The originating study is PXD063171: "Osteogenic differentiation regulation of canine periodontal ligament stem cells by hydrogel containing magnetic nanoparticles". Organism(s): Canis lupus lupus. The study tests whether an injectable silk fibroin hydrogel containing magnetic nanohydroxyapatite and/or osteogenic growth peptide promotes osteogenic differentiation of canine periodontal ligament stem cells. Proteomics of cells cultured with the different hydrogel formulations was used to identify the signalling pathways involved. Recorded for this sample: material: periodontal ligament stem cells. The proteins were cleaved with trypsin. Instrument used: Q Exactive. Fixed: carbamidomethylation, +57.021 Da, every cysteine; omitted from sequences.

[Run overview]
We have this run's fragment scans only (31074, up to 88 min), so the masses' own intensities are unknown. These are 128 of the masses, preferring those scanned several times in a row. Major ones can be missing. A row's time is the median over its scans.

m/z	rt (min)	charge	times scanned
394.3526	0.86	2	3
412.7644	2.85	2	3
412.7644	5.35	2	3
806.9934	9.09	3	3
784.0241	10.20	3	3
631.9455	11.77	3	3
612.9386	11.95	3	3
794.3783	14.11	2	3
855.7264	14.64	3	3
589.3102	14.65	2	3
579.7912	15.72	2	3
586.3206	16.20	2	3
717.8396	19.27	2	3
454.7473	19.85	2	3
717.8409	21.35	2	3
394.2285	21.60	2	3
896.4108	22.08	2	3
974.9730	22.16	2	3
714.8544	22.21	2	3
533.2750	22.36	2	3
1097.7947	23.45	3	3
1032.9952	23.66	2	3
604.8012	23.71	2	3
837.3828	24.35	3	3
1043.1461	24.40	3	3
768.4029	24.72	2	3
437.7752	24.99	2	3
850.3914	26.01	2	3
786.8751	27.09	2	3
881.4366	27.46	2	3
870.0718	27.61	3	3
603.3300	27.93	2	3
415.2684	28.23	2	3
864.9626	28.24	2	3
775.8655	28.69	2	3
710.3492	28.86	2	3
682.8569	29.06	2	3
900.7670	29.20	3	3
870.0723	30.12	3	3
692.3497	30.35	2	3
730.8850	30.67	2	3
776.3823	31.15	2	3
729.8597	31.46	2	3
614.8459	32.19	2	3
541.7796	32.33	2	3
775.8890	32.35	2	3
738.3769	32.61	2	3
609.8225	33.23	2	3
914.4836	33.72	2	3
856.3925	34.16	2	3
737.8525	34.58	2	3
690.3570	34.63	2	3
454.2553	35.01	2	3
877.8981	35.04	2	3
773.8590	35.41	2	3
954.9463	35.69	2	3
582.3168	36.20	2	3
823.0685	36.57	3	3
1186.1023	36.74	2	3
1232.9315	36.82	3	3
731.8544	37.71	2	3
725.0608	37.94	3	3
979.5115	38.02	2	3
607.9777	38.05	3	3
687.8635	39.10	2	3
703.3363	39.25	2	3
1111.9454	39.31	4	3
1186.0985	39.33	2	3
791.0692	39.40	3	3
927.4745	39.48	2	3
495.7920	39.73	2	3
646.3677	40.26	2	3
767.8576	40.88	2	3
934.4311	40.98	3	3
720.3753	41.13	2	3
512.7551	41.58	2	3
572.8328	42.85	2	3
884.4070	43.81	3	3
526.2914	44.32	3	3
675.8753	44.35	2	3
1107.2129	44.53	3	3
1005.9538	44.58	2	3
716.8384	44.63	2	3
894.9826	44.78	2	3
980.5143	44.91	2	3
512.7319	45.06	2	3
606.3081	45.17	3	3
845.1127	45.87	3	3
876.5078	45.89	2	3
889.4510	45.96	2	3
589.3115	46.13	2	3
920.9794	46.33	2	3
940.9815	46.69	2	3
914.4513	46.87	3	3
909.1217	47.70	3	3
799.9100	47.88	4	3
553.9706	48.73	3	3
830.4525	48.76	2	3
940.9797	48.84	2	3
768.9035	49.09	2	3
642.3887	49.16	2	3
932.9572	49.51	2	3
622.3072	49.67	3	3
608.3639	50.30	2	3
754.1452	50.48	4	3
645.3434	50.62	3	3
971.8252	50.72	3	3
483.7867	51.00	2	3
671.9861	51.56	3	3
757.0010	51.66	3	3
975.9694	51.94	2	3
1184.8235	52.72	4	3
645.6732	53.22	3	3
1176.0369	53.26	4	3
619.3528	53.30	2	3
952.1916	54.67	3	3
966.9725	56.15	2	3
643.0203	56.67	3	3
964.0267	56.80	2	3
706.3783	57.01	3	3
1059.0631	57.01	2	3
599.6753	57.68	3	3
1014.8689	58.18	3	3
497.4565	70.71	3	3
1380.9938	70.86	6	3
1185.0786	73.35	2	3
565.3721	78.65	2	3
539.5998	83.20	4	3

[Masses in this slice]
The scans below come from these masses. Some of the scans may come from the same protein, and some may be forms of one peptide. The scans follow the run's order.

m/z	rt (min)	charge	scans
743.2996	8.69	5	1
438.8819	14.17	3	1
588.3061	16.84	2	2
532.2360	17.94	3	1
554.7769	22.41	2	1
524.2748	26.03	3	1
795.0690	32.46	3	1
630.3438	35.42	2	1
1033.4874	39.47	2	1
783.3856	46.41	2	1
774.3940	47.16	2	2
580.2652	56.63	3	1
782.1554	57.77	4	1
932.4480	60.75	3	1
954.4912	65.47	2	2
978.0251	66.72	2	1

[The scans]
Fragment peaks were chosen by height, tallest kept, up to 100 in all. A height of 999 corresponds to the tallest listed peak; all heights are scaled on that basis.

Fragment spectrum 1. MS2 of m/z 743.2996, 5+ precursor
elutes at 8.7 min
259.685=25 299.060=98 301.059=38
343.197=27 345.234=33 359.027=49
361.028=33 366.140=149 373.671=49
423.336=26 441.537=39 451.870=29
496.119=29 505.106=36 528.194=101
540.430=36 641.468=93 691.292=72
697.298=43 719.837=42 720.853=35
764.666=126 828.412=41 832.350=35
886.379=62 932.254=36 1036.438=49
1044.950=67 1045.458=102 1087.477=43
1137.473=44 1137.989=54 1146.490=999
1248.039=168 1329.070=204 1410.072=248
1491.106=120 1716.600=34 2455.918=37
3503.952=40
What each peak is: -
Shortlist: unidentified

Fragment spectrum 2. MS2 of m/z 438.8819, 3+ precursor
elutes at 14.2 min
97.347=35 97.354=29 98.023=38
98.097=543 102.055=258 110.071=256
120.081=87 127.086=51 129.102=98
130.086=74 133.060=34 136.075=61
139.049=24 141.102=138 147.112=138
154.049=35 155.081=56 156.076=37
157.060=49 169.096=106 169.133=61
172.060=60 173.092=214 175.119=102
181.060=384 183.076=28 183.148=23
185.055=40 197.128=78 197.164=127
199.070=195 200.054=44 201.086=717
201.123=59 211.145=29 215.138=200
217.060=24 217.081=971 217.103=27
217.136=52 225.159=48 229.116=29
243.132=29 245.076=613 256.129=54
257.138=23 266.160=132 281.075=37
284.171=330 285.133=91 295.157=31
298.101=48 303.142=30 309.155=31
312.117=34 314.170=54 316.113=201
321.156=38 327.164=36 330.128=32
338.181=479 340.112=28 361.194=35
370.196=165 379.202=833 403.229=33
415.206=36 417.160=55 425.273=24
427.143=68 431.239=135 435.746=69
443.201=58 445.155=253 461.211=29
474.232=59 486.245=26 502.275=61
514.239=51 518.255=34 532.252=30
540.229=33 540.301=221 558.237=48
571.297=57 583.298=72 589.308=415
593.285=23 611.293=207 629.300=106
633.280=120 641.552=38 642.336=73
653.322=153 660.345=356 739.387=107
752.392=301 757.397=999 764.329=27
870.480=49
What each peak is:
147.112	y_1
284.171	y_2
431.239	y_3
502.275	y_4
589.308	y_5
295.157	y_5^2+
660.345	y_6
757.397	y_7
379.202	y_7^2+
870.480	y_8
435.746	y_8^2+
245.076	b_2
316.113	b_3
445.155	b_4
558.237	b_5
129.102	y_1-H2O
130.086	y_1-NH3
266.160	y_2-H2O
243.132	y_4-NH3^2+
571.297	y_5-H2O
642.336	y_6-H2O
739.387	y_7-H2O
370.196	y_7-H2O^2+
298.101	b_3-H2O
427.143	b_4-H2O
540.229	b_5-H2O
217.081	a_2
417.160	a_4
141.102	PA-CO internal
169.096	PA internal
173.092	EA-CO internal
183.076	EA-H2O internal
183.148	IP-CO internal
201.086	EA internal
211.145	IP internal
256.129	PAS internal
257.138	FH-CO internal
285.133	FH internal
312.117	EAE-H2O internal
314.170	AEI internal
327.164	PASA internal
330.128	EAE internal
443.201	SAFH internal
474.232	PASAF internal
611.293	PASAFH internal
102.055	imm. E
110.071	imm. H
120.081	imm. F
Shortlist:
1. DEAEIPASAFHK (confident, 99%)
Source protein: Caveolae associated protein 3 (CAVIN3, A0A8I3N1D8)

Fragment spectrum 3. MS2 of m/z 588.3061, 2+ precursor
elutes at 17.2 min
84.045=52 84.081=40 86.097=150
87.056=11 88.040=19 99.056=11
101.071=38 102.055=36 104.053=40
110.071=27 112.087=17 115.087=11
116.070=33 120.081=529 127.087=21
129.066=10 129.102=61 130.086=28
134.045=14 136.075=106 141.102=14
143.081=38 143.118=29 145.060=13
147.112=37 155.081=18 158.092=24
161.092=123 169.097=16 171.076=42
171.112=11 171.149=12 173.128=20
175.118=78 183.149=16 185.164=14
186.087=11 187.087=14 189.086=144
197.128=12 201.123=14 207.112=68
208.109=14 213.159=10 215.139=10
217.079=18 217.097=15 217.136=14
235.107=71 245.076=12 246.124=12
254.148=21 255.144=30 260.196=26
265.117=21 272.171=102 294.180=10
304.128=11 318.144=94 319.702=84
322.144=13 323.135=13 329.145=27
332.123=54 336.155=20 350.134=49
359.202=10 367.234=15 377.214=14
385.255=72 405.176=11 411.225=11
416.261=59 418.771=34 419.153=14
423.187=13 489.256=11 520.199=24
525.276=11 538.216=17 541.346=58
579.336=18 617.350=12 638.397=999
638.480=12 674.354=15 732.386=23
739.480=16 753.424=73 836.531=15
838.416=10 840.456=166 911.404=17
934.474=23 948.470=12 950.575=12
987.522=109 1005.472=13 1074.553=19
What each peak is:
175.118	y_1
272.171	y_2
385.255	y_3
541.346	y_5
638.397	y_6
319.702	y_6^2+
753.424	y_7
377.214	y_7^2+
840.456	y_8
987.522	y_9
1074.553	y_10
189.086	b_2
336.155	b_3
423.187	b_4
538.216	b_5
158.092	y_1-NH3
255.144	y_2-NH3
171.076	b_2-H2O
318.144	b_3-H2O
405.176	b_4-H2O
520.199	b_5-H2O
161.092	a_2
127.087	PG-CO internal
155.081	PG internal
185.164	VL-CO internal
207.112	SF-CO internal
213.159	VL internal
217.097	SF-H2O internal
235.107	SF internal
254.148	PGV internal
332.123	FSD-H2O internal
350.134	FSD internal
367.234	PGVL internal
86.097	imm. L/I
88.040	imm. D
112.087	imm. R-NH3
120.081	imm. F
Shortlist:
1. TSFSDPGVLPR (possible, 50%)
2. TSFSDPGVIPR (possible, 50%)
Source protein: Palmitoyltransferase (A0A8C0RE98)

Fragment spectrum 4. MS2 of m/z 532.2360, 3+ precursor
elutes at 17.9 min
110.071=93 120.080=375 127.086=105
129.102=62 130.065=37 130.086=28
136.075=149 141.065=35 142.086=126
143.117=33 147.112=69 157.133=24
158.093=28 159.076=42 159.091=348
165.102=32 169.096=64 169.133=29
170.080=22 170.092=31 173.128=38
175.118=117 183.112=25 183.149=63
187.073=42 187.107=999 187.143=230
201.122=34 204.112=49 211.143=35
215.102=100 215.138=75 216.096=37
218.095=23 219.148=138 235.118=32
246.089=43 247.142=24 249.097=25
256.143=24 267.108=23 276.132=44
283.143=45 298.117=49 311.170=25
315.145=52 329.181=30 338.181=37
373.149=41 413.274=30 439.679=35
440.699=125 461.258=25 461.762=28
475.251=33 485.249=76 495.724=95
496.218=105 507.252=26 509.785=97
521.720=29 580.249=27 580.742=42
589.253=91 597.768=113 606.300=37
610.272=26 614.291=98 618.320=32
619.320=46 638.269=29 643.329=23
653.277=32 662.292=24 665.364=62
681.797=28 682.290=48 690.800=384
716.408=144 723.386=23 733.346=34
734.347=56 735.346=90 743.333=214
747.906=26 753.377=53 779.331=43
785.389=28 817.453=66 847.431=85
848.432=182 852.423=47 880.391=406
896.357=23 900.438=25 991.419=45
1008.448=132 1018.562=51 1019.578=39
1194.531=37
What each peak is:
175.118	y_1
338.181	y_2
485.249	y_3
614.291	y_4
743.333	y_5
880.391	y_6
440.699	y_6^2+
1008.448	y_7
1194.531	y_8
597.768	y_8^2+
662.292	y_9^2+
690.800	y_10^2+
215.102	b_2
158.093	y_1-NH3
991.419	y_7-NH3
495.724	y_7-H2O^2+
496.218	y_7-NH3^2+
589.253	y_8-NH3^2+
653.277	y_9-H2O^2+
681.797	y_10-H2O^2+
682.290	y_10-NH3^2+
187.107	a_2
249.097	HE-H2O internal
267.108	HE internal
315.145	WQ internal
373.149	GEW internal
110.071	imm. H
120.080	imm. F
136.075	imm. Y
159.091	imm. W
Shortlist:
1. DVGEWQHEEFYR (confident, 99%)
Source protein: Heat shock protein 75 kDa, mitochondrial (TRAP1, A0A8I3RQ96)

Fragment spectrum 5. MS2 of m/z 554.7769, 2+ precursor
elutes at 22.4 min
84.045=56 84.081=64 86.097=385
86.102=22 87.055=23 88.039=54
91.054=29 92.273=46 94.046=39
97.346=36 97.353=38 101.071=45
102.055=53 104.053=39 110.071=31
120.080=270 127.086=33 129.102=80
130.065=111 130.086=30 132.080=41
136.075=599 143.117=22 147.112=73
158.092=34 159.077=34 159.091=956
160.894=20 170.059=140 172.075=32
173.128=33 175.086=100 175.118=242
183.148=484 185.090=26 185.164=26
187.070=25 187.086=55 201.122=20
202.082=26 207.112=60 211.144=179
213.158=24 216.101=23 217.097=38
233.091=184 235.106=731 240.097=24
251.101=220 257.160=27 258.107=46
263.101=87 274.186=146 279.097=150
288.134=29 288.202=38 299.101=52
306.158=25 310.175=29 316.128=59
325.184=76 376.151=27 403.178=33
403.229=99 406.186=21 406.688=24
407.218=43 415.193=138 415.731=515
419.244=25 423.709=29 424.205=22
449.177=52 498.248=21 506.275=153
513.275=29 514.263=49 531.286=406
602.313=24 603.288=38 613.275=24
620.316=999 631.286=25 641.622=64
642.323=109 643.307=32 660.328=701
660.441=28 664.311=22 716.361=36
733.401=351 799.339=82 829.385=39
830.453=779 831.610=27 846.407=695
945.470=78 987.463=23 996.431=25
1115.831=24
What each peak is:
175.118	y_1
288.202	y_2
419.244	y_3
506.275	y_4
620.316	y_5
733.401	y_6
830.453	y_7
415.731	y_7^2+
945.470	y_8
279.097	b_2
376.151	b_3
158.092	y_1-NH3
602.313	y_5-H2O
407.218	y_7-NH3^2+
251.101	a_2
325.184	PIN internal
86.097	imm. L/I
87.055	imm. N
88.039	imm. D
104.053	imm. M
136.075	imm. Y
Shortlist:
1. YDPINSMLR (confident, 99%)
Source protein: Growth hormone inducible transmembrane protein (GHITM, A0A8C0M0G3)

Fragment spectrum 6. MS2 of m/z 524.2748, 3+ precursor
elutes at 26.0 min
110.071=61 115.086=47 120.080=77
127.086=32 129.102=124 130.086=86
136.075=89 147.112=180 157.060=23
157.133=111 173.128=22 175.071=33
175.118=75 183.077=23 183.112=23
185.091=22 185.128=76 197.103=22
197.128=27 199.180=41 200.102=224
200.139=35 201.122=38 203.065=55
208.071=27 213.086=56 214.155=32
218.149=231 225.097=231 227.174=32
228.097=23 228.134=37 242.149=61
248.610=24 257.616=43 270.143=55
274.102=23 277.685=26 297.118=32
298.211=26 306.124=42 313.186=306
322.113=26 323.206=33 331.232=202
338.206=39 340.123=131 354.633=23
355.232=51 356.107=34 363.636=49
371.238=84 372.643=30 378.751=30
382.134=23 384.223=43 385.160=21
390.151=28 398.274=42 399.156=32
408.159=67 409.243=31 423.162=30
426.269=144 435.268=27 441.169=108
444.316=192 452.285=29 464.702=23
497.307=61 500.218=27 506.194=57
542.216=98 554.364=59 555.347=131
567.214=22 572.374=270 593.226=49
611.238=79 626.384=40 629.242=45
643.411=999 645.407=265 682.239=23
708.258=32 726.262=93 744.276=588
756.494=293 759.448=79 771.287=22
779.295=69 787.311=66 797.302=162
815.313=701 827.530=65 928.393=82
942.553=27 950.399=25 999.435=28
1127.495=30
What each peak is:
147.112	y_1
218.149	y_2
331.232	y_3
444.316	y_4
572.374	y_5
643.411	y_6
756.494	y_7
378.751	y_7^2+
827.530	y_8
942.553	y_9
225.097	b_2
340.123	b_3
441.169	b_4
542.216	b_5
744.276	b_7
372.643	b_7^2+
815.313	b_8
408.159	b_8^2+
928.393	b_9
464.702	b_9^2+
999.435	b_10
500.218	b_10^2+
1127.495	b_11
129.102	y_1-H2O
130.086	y_1-NH3
200.139	y_2-H2O
201.122	y_2-NH3
555.347	y_5-NH3
626.384	y_6-NH3
322.113	b_3-H2O
423.162	b_4-H2O
611.238	b_6-H2O
306.124	b_6-H2O^2+
726.262	b_7-H2O
363.636	b_7-H2O^2+
797.302	b_8-H2O
399.156	b_8-H2O^2+
197.103	a_2
157.133	AL-CO internal
175.071	SD-CO internal
185.128	AL internal
199.180	LL-CO internal
200.102	AQ internal
203.065	SD internal
214.155	QL-CO internal
227.174	LL internal
242.149	QL internal
274.102	SDA internal
298.211	LLA internal
313.186	LAQ internal
355.232	QLL internal
384.223	ALAQ internal
426.269	LAQL internal
110.071	imm. H
Shortlist:
1. SHDTTSDALAQLLAK (confident, 99%)
Source protein: Caveolae associated protein 3 (CAVIN3, A0A8I3N1D8)

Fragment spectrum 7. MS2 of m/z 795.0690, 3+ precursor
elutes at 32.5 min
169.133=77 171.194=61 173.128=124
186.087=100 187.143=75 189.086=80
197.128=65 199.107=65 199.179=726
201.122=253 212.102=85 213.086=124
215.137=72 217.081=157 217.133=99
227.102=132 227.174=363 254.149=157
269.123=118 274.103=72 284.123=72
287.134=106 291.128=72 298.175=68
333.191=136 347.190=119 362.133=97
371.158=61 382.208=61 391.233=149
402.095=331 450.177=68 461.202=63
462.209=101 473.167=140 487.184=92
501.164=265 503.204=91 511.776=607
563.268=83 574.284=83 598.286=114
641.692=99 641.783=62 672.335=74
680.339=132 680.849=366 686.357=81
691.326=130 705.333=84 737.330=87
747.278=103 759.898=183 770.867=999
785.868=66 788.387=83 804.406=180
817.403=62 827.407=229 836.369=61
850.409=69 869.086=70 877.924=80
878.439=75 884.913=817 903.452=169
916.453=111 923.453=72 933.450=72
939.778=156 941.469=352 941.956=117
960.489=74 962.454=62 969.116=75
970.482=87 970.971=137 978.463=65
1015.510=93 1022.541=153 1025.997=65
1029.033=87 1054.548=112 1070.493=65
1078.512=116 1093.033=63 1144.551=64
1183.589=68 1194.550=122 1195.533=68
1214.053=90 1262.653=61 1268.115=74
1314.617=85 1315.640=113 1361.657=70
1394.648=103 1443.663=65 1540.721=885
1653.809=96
What each peak is:
347.190	y_3
563.268	y_5
691.326	y_6
804.406	y_7
941.469	y_8
1054.548	y_9
1183.589	y_10
1314.617	y_11
1443.663	y_12
1540.721	y_13
770.867	y_13^2+
1653.809	y_14
827.407	y_14^2+
877.924	y_15^2+
941.956	y_16^2+
970.482	y_17^2+
1078.512	y_19^2+
227.174	b_2
923.453	y_8-H2O
933.450	y_16-NH3^2+
1025.997	y_18-H2O^2+
199.179	a_2
269.123	GQT-H2O internal
274.103	SEG internal
287.134	GQT internal
487.184	PEME internal
737.330	PEMEIH internal
Shortlist:
1. LLSEGQTLPEMEIHLQTDAEK as its M+1 isotope (confident, 99%)
Source protein: Heat shock protein 75 kDa, mitochondrial (TRAP1, A0A8I3RQ96)

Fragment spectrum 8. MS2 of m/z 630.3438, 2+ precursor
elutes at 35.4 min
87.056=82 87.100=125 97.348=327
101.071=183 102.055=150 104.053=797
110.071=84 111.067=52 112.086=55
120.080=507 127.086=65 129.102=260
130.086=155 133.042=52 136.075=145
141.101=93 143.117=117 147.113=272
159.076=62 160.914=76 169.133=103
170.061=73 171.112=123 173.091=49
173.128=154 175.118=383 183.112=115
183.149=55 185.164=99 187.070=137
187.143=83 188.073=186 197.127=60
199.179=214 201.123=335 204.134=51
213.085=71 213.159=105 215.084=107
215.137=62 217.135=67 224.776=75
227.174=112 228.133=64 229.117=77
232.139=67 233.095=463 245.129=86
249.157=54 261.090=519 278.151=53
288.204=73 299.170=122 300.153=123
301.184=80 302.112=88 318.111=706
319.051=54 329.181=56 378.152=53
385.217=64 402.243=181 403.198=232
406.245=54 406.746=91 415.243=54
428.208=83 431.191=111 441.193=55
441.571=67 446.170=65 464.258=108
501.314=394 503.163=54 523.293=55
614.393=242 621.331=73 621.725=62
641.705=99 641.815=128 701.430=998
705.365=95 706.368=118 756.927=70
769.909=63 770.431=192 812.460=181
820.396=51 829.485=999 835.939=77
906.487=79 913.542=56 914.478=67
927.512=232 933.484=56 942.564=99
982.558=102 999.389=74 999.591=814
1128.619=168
What each peak is:
175.118	y_1
288.204	y_2
402.243	y_3
501.314	y_4
614.393	y_5
701.430	y_6
829.485	y_7
415.243	y_7^2+
942.564	y_8
999.591	y_9
1128.619	y_10
261.090	b_2
318.111	b_3
431.191	b_4
385.217	y_3-NH3
812.460	y_7-NH3
406.245	y_7-H2O^2+
982.558	y_9-NH3
233.095	a_2
403.198	a_4
621.331	precursor-H2O^2+
143.117	GL-CO internal
159.076	EG-CO internal
171.112	GL internal
173.128	SL-CO internal
183.112	SL-H2O internal
185.164	LV-CO internal
187.070	EG internal
201.123	SL internal
213.159	LV internal
228.133	NL internal
299.170	GLQ internal
300.153	EGL internal
329.181	LQS internal
87.056	imm. N
101.071	imm. Q
102.055	imm. E
104.053	imm. M
112.086	imm. R-NH3
Shortlist:
1. MEGLQSLVNLR (confident, 99%)
Source protein: Protein phosphatase 1 regulatory subunit 7 (A0A8C0Z611)

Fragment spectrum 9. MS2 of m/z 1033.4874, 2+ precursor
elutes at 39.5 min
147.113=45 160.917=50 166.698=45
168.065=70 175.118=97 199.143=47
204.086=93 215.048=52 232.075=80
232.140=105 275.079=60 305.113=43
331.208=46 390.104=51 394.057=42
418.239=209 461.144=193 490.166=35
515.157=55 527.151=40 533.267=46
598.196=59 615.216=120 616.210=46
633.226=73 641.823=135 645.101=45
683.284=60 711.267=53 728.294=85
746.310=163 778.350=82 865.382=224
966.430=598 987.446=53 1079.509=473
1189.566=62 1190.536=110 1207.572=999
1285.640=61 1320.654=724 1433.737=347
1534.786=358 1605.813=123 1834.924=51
What each peak is:
175.118	y_1
232.140	y_2
331.208	y_3
418.239	y_4
533.267	y_5
778.350	y_7
865.382	y_8
966.430	y_9
1079.509	y_10
1207.572	y_11
1320.654	y_12
1433.737	y_13
1534.786	y_14
1605.813	y_15
232.075	b_2
461.144	b_4
633.226	b_6
746.310	b_7
987.446	b_9
1189.566	y_11-H2O
1190.536	y_11-NH3
515.157	b_5-NH3
615.216	b_6-H2O
728.294	b_7-H2O
275.079	CN internal
390.104	CND internal
Shortlist:
1. ACNDATLIQITSNMDSVGR (confident, 99%)
Source protein: G protein subunit beta 4 (GNB4, A0A8C0P120)

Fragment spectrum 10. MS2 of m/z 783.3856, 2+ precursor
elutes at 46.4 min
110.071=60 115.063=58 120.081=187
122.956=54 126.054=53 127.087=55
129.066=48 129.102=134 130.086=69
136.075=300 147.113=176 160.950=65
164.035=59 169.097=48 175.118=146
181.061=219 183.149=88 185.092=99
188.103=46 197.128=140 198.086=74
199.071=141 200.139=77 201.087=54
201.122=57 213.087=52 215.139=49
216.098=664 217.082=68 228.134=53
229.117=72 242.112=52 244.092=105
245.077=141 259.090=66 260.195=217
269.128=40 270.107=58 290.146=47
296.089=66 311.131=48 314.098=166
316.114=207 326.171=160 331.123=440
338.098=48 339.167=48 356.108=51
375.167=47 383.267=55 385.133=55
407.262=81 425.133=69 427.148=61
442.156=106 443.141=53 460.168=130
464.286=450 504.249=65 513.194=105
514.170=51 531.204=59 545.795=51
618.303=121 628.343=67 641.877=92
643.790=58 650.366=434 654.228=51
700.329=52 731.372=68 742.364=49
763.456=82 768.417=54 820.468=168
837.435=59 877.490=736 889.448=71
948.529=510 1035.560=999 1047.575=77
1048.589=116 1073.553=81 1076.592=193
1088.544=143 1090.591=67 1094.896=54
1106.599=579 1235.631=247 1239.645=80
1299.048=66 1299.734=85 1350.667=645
What each peak is:
147.113	y_1
260.195	y_2
407.262	y_3
464.286	y_4
650.366	y_5
763.456	y_6
820.468	y_7
877.490	y_8
948.529	y_9
1035.560	y_10
1106.599	y_11
1235.631	y_12
1350.667	y_13
216.098	b_2
331.123	b_3
460.168	b_4
531.204	b_5
129.102	y_1-H2O
130.086	y_1-NH3
198.086	b_2-H2O
199.071	b_2-NH3
314.098	b_3-NH3
442.156	b_4-H2O
443.141	b_4-NH3
513.194	b_5-H2O
188.103	a_2
129.066	AG internal
201.087	EA internal
217.082	DE-CO internal
228.134	GGL internal
244.092	QD internal
245.077	DE internal
316.114	DEA internal
120.081	imm. F
Shortlist:
1. SQDEASAGGLWGFIK (confident, 99%)
Source protein: Protein PRRC1 (PRRC1, A0A8C0P9F8)

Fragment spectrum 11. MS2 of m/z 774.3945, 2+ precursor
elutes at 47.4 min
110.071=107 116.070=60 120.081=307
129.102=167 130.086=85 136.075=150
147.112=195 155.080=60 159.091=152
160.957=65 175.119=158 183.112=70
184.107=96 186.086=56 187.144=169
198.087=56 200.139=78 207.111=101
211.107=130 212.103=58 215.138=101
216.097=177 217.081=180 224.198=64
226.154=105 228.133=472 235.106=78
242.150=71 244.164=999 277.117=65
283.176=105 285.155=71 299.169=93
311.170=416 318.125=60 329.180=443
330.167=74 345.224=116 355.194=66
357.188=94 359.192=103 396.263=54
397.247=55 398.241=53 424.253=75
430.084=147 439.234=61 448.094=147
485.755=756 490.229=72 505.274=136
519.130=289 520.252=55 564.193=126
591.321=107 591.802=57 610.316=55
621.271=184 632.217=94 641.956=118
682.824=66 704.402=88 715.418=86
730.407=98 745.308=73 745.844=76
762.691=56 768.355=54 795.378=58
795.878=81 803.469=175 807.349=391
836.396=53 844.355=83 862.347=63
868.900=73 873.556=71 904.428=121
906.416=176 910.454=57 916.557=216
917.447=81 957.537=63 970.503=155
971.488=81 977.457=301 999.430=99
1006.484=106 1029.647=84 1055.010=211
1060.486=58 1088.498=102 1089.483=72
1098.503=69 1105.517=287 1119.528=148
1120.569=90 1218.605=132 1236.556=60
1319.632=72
What each peak is:
147.112	y_1
244.164	y_2
359.192	y_3
490.229	y_4
621.271	y_5
807.349	y_6
906.416	y_7
977.457	y_8
1105.517	y_9
1218.605	y_10
1319.632	y_11
228.133	b_2
329.180	b_3
129.102	y_1-H2O
130.086	y_1-NH3
226.154	y_2-H2O
211.107	b_2-NH3
311.170	b_3-H2O
424.253	b_4-H2O
200.139	a_2
299.169	QAV internal
357.188	AVW internal
564.193	WMMD internal
159.091	imm. W
Shortlist:
1. INTLQAVWMMDPK as its M+1 isotope (confident, 99%)
Source protein: Heat shock protein 75 kDa, mitochondrial (TRAP1, A0A8I3RQ96)

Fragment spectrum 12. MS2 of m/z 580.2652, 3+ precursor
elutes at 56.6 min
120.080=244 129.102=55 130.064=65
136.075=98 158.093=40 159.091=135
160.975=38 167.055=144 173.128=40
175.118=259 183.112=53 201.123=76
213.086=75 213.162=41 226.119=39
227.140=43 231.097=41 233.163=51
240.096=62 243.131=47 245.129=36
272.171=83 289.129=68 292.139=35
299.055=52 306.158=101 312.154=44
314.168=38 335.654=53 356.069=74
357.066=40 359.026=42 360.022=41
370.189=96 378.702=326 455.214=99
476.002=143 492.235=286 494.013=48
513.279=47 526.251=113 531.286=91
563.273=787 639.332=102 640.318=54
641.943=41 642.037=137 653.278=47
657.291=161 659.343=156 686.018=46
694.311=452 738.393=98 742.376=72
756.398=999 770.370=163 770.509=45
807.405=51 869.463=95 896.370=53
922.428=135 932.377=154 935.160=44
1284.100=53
What each peak is:
175.118	y_1
306.158	y_2
492.235	y_3
563.273	y_4
694.311	y_5
807.405	y_6
922.428	y_7
201.123	b_2
932.377	b_8
158.093	y_1-NH3
289.129	y_2-NH3
183.112	b_2-H2O
312.154	b_3-H2O
173.128	a_2
159.091	imm. W
Shortlist:
1. LSEQETEDLMAWMR (confident, 99%)
Source protein: Heat shock protein 75 kDa, mitochondrial (TRAP1, A0A8I3RQ96)

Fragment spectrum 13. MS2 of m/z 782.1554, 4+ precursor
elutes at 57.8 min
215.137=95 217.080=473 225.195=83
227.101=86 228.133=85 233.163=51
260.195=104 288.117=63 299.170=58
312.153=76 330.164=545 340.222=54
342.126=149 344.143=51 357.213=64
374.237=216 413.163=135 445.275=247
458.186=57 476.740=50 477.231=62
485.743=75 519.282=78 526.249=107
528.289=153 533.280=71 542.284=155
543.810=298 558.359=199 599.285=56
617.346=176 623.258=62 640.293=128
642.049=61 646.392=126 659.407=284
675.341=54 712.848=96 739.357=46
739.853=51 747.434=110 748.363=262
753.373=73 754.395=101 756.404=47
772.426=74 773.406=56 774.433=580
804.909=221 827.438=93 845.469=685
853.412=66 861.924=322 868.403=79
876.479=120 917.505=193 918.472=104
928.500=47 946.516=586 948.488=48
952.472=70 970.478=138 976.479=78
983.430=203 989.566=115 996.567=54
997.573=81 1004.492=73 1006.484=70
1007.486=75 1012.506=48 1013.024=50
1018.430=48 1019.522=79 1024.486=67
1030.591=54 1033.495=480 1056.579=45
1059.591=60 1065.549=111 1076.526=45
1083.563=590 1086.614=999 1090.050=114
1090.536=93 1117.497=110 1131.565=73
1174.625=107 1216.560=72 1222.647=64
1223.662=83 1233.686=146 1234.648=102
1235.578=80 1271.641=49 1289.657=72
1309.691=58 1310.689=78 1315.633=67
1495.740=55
What each peak is:
260.195	y_2
374.237	y_3
445.275	y_4
558.359	y_5
659.407	y_6
774.433	y_7
845.469	y_8
946.516	y_9
1059.591	y_10
1174.625	y_11
1289.657	y_12
970.478	b_9
485.743	b_9^2+
1083.563	b_10
542.284	b_10^2+
712.848	b_13^2+
1495.740	b_14
748.363	b_14^2+
804.909	b_15^2+
861.924	b_16^2+
918.472	b_17^2+
1033.495	b_19^2+
1090.050	b_20^2+
357.213	y_3-NH3
928.500	y_9-H2O
1271.641	y_12-H2O
1012.506	y_19-H2O^2+
952.472	b_9-H2O
476.740	b_9-H2O^2+
477.231	b_9-NH3^2+
1065.549	b_10-H2O
533.280	b_10-H2O^2+
739.357	b_14-H2O^2+
739.853	b_14-NH3^2+
853.412	b_16-NH3^2+
1024.486	b_19-H2O^2+
1131.565	b_21-H2O^2+
215.137	LT internal
217.080	ES internal
227.101	EP internal
228.133	LN internal
288.117	TAD internal
299.170	ALN internal
312.153	ESI-H2O internal
330.164	ESI internal
342.126	PED internal
344.143	LDD internal
413.163	PEDA internal
458.186	NLDD internal
526.249	PEDAL internal
640.293	PEDALN internal
Shortlist:
1. KKEPVGDESIPEDALNLDDLTADTLANLK as its M+1 isotope (confident, 99%)
Source protein: Serine--tRNA ligase, cytoplasmic (SARS1, A0A8C0N0R0)

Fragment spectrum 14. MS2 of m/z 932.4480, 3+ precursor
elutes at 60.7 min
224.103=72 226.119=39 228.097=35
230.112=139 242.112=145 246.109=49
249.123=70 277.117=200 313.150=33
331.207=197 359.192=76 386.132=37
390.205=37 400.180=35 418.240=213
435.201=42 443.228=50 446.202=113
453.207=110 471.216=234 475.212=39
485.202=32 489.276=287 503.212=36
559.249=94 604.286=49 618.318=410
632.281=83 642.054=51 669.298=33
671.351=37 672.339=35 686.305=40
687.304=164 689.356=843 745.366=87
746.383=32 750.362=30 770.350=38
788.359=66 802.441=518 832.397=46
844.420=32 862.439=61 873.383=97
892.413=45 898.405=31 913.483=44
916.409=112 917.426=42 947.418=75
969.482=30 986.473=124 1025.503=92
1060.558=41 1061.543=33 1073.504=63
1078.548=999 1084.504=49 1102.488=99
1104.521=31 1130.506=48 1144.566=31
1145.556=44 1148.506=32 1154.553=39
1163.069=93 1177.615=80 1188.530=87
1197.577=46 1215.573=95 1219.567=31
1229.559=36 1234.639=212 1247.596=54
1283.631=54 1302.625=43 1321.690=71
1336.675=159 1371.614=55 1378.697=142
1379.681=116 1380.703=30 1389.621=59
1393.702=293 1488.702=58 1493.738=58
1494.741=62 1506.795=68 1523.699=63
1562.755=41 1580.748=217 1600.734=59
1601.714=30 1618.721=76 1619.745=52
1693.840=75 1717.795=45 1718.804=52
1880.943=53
What each peak is:
331.207	y_3
418.240	y_4
489.276	y_5
618.318	y_6
689.356	y_7
802.441	y_8
1078.548	y_10
1177.615	y_11
1234.639	y_12
1321.690	y_13
1378.697	y_14
1493.738	y_15
1580.748	y_16
1693.840	y_17
1163.069	y_22^2+
1283.631	y_25^2+
230.112	b_3
471.216	b_6
788.359	b_9
916.409	b_10
1102.488	b_11
1215.573	b_12
1302.625	b_13
1618.721	b_17
1717.795	b_18
671.351	y_7-H2O
672.339	y_7-NH3
913.483	y_9-H2O
1060.558	y_10-H2O
1061.543	y_10-NH3
1562.755	y_16-H2O
1154.553	y_22-NH3^2+
453.207	b_6-H2O
770.350	b_9-H2O
898.405	b_10-H2O
1084.504	b_11-H2O
1197.577	b_12-H2O
1600.734	b_17-H2O
1601.714	b_17-NH3
224.103	PGS-H2O internal
226.119	APG internal
242.112	PGS internal
249.123	FE-CO internal
277.117	FE internal
313.150	APGS internal
446.202	PGYQ internal
559.249	PGSPGY internal
632.281	PGYQW internal
745.366	PGYQWL internal
1494.741	y_15 isotope
1718.804	b_18 isotope
Shortlist:
1. SAAPGSPGYQWLSDGSGVFEIAEASGVR (confident, 99%)
Source protein: Heat shock protein 75 kDa, mitochondrial (TRAP1, A0A8I3RQ96)

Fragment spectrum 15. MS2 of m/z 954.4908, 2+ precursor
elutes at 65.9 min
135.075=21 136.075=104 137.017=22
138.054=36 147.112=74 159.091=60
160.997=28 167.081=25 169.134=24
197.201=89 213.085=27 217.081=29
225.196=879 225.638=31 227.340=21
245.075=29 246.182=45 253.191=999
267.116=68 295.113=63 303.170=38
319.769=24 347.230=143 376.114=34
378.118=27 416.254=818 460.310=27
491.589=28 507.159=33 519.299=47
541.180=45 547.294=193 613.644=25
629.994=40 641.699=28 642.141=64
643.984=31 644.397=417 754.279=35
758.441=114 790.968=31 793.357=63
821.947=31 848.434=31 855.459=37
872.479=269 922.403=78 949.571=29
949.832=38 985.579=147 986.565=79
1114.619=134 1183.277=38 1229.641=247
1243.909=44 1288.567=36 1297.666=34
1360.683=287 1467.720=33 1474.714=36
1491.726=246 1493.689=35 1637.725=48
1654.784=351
What each peak is: -
Shortlist: unidentified

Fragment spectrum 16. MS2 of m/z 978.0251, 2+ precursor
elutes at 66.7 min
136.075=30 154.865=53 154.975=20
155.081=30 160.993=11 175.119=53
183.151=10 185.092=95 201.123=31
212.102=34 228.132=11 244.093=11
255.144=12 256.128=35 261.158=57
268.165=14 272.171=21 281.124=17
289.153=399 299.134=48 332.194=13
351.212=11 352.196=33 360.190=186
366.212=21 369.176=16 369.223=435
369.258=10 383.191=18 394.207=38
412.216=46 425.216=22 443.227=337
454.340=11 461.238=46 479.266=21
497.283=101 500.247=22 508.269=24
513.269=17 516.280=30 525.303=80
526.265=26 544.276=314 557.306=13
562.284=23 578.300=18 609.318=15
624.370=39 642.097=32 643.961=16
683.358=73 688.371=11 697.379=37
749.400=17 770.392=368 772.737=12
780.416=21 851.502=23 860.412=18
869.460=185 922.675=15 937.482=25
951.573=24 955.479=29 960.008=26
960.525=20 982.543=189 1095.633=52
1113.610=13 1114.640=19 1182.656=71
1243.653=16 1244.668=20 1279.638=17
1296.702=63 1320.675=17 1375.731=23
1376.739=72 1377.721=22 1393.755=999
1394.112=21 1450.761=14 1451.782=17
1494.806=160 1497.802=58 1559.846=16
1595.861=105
What each peak is: -
Shortlist: unidentified

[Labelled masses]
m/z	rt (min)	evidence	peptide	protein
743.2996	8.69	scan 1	no label	-
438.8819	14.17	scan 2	DEAEIPASAFHK	CAVIN3
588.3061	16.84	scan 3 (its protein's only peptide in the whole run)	TSFSDPGVLPR (I or L uncertain)	Palmitoyltransferase (A0A8C0RE98) (rests on one peptide)
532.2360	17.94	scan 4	DVGEWQHEEFYR	TRAP1
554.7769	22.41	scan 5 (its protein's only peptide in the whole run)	YDPINSMLR	GHITM (rests on one peptide)
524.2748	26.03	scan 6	SHDTTSDALAQLLAK	CAVIN3
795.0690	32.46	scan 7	LLSEGQTLPEMEIHLQTDAEK as its M+1 isotope	TRAP1
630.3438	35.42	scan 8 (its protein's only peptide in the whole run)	MEGLQSLVNLR	Protein phosphatase 1 regulatory subunit 7 (A0A8C0Z611) (rests on one peptide)
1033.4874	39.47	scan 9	ACNDATLIQITSNMDSVGR	GNB4
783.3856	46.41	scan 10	SQDEASAGGLWGFIK	PRRC1
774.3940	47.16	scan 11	INTLQAVWMMDPK as its M+1 isotope	TRAP1
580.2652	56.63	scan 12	LSEQETEDLMAWMR	TRAP1
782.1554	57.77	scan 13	KKEPVGDESIPEDALNLDDLTADTLANLK as its M+1 isotope	SARS1
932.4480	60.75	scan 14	SAAPGSPGYQWLSDGSGVFEIAEASGVR	TRAP1
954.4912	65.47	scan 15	no label	-
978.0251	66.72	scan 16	no label	-

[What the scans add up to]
- Scans 2 and 6: 2 peptides of Caveolae associated protein 3 (CAVIN3, A0A8I3N1D8). These scans cover residues 193-207 and 252-263 of its 386 residues.
- Scans 4, 7, 11, 12 and 14: 5 peptides of Heat shock protein 75 kDa, mitochondrial (TRAP1, A0A8I3RQ96). These scans cover residues 259-279, 349-376, 420-444 and 702-715 of its 839 residues.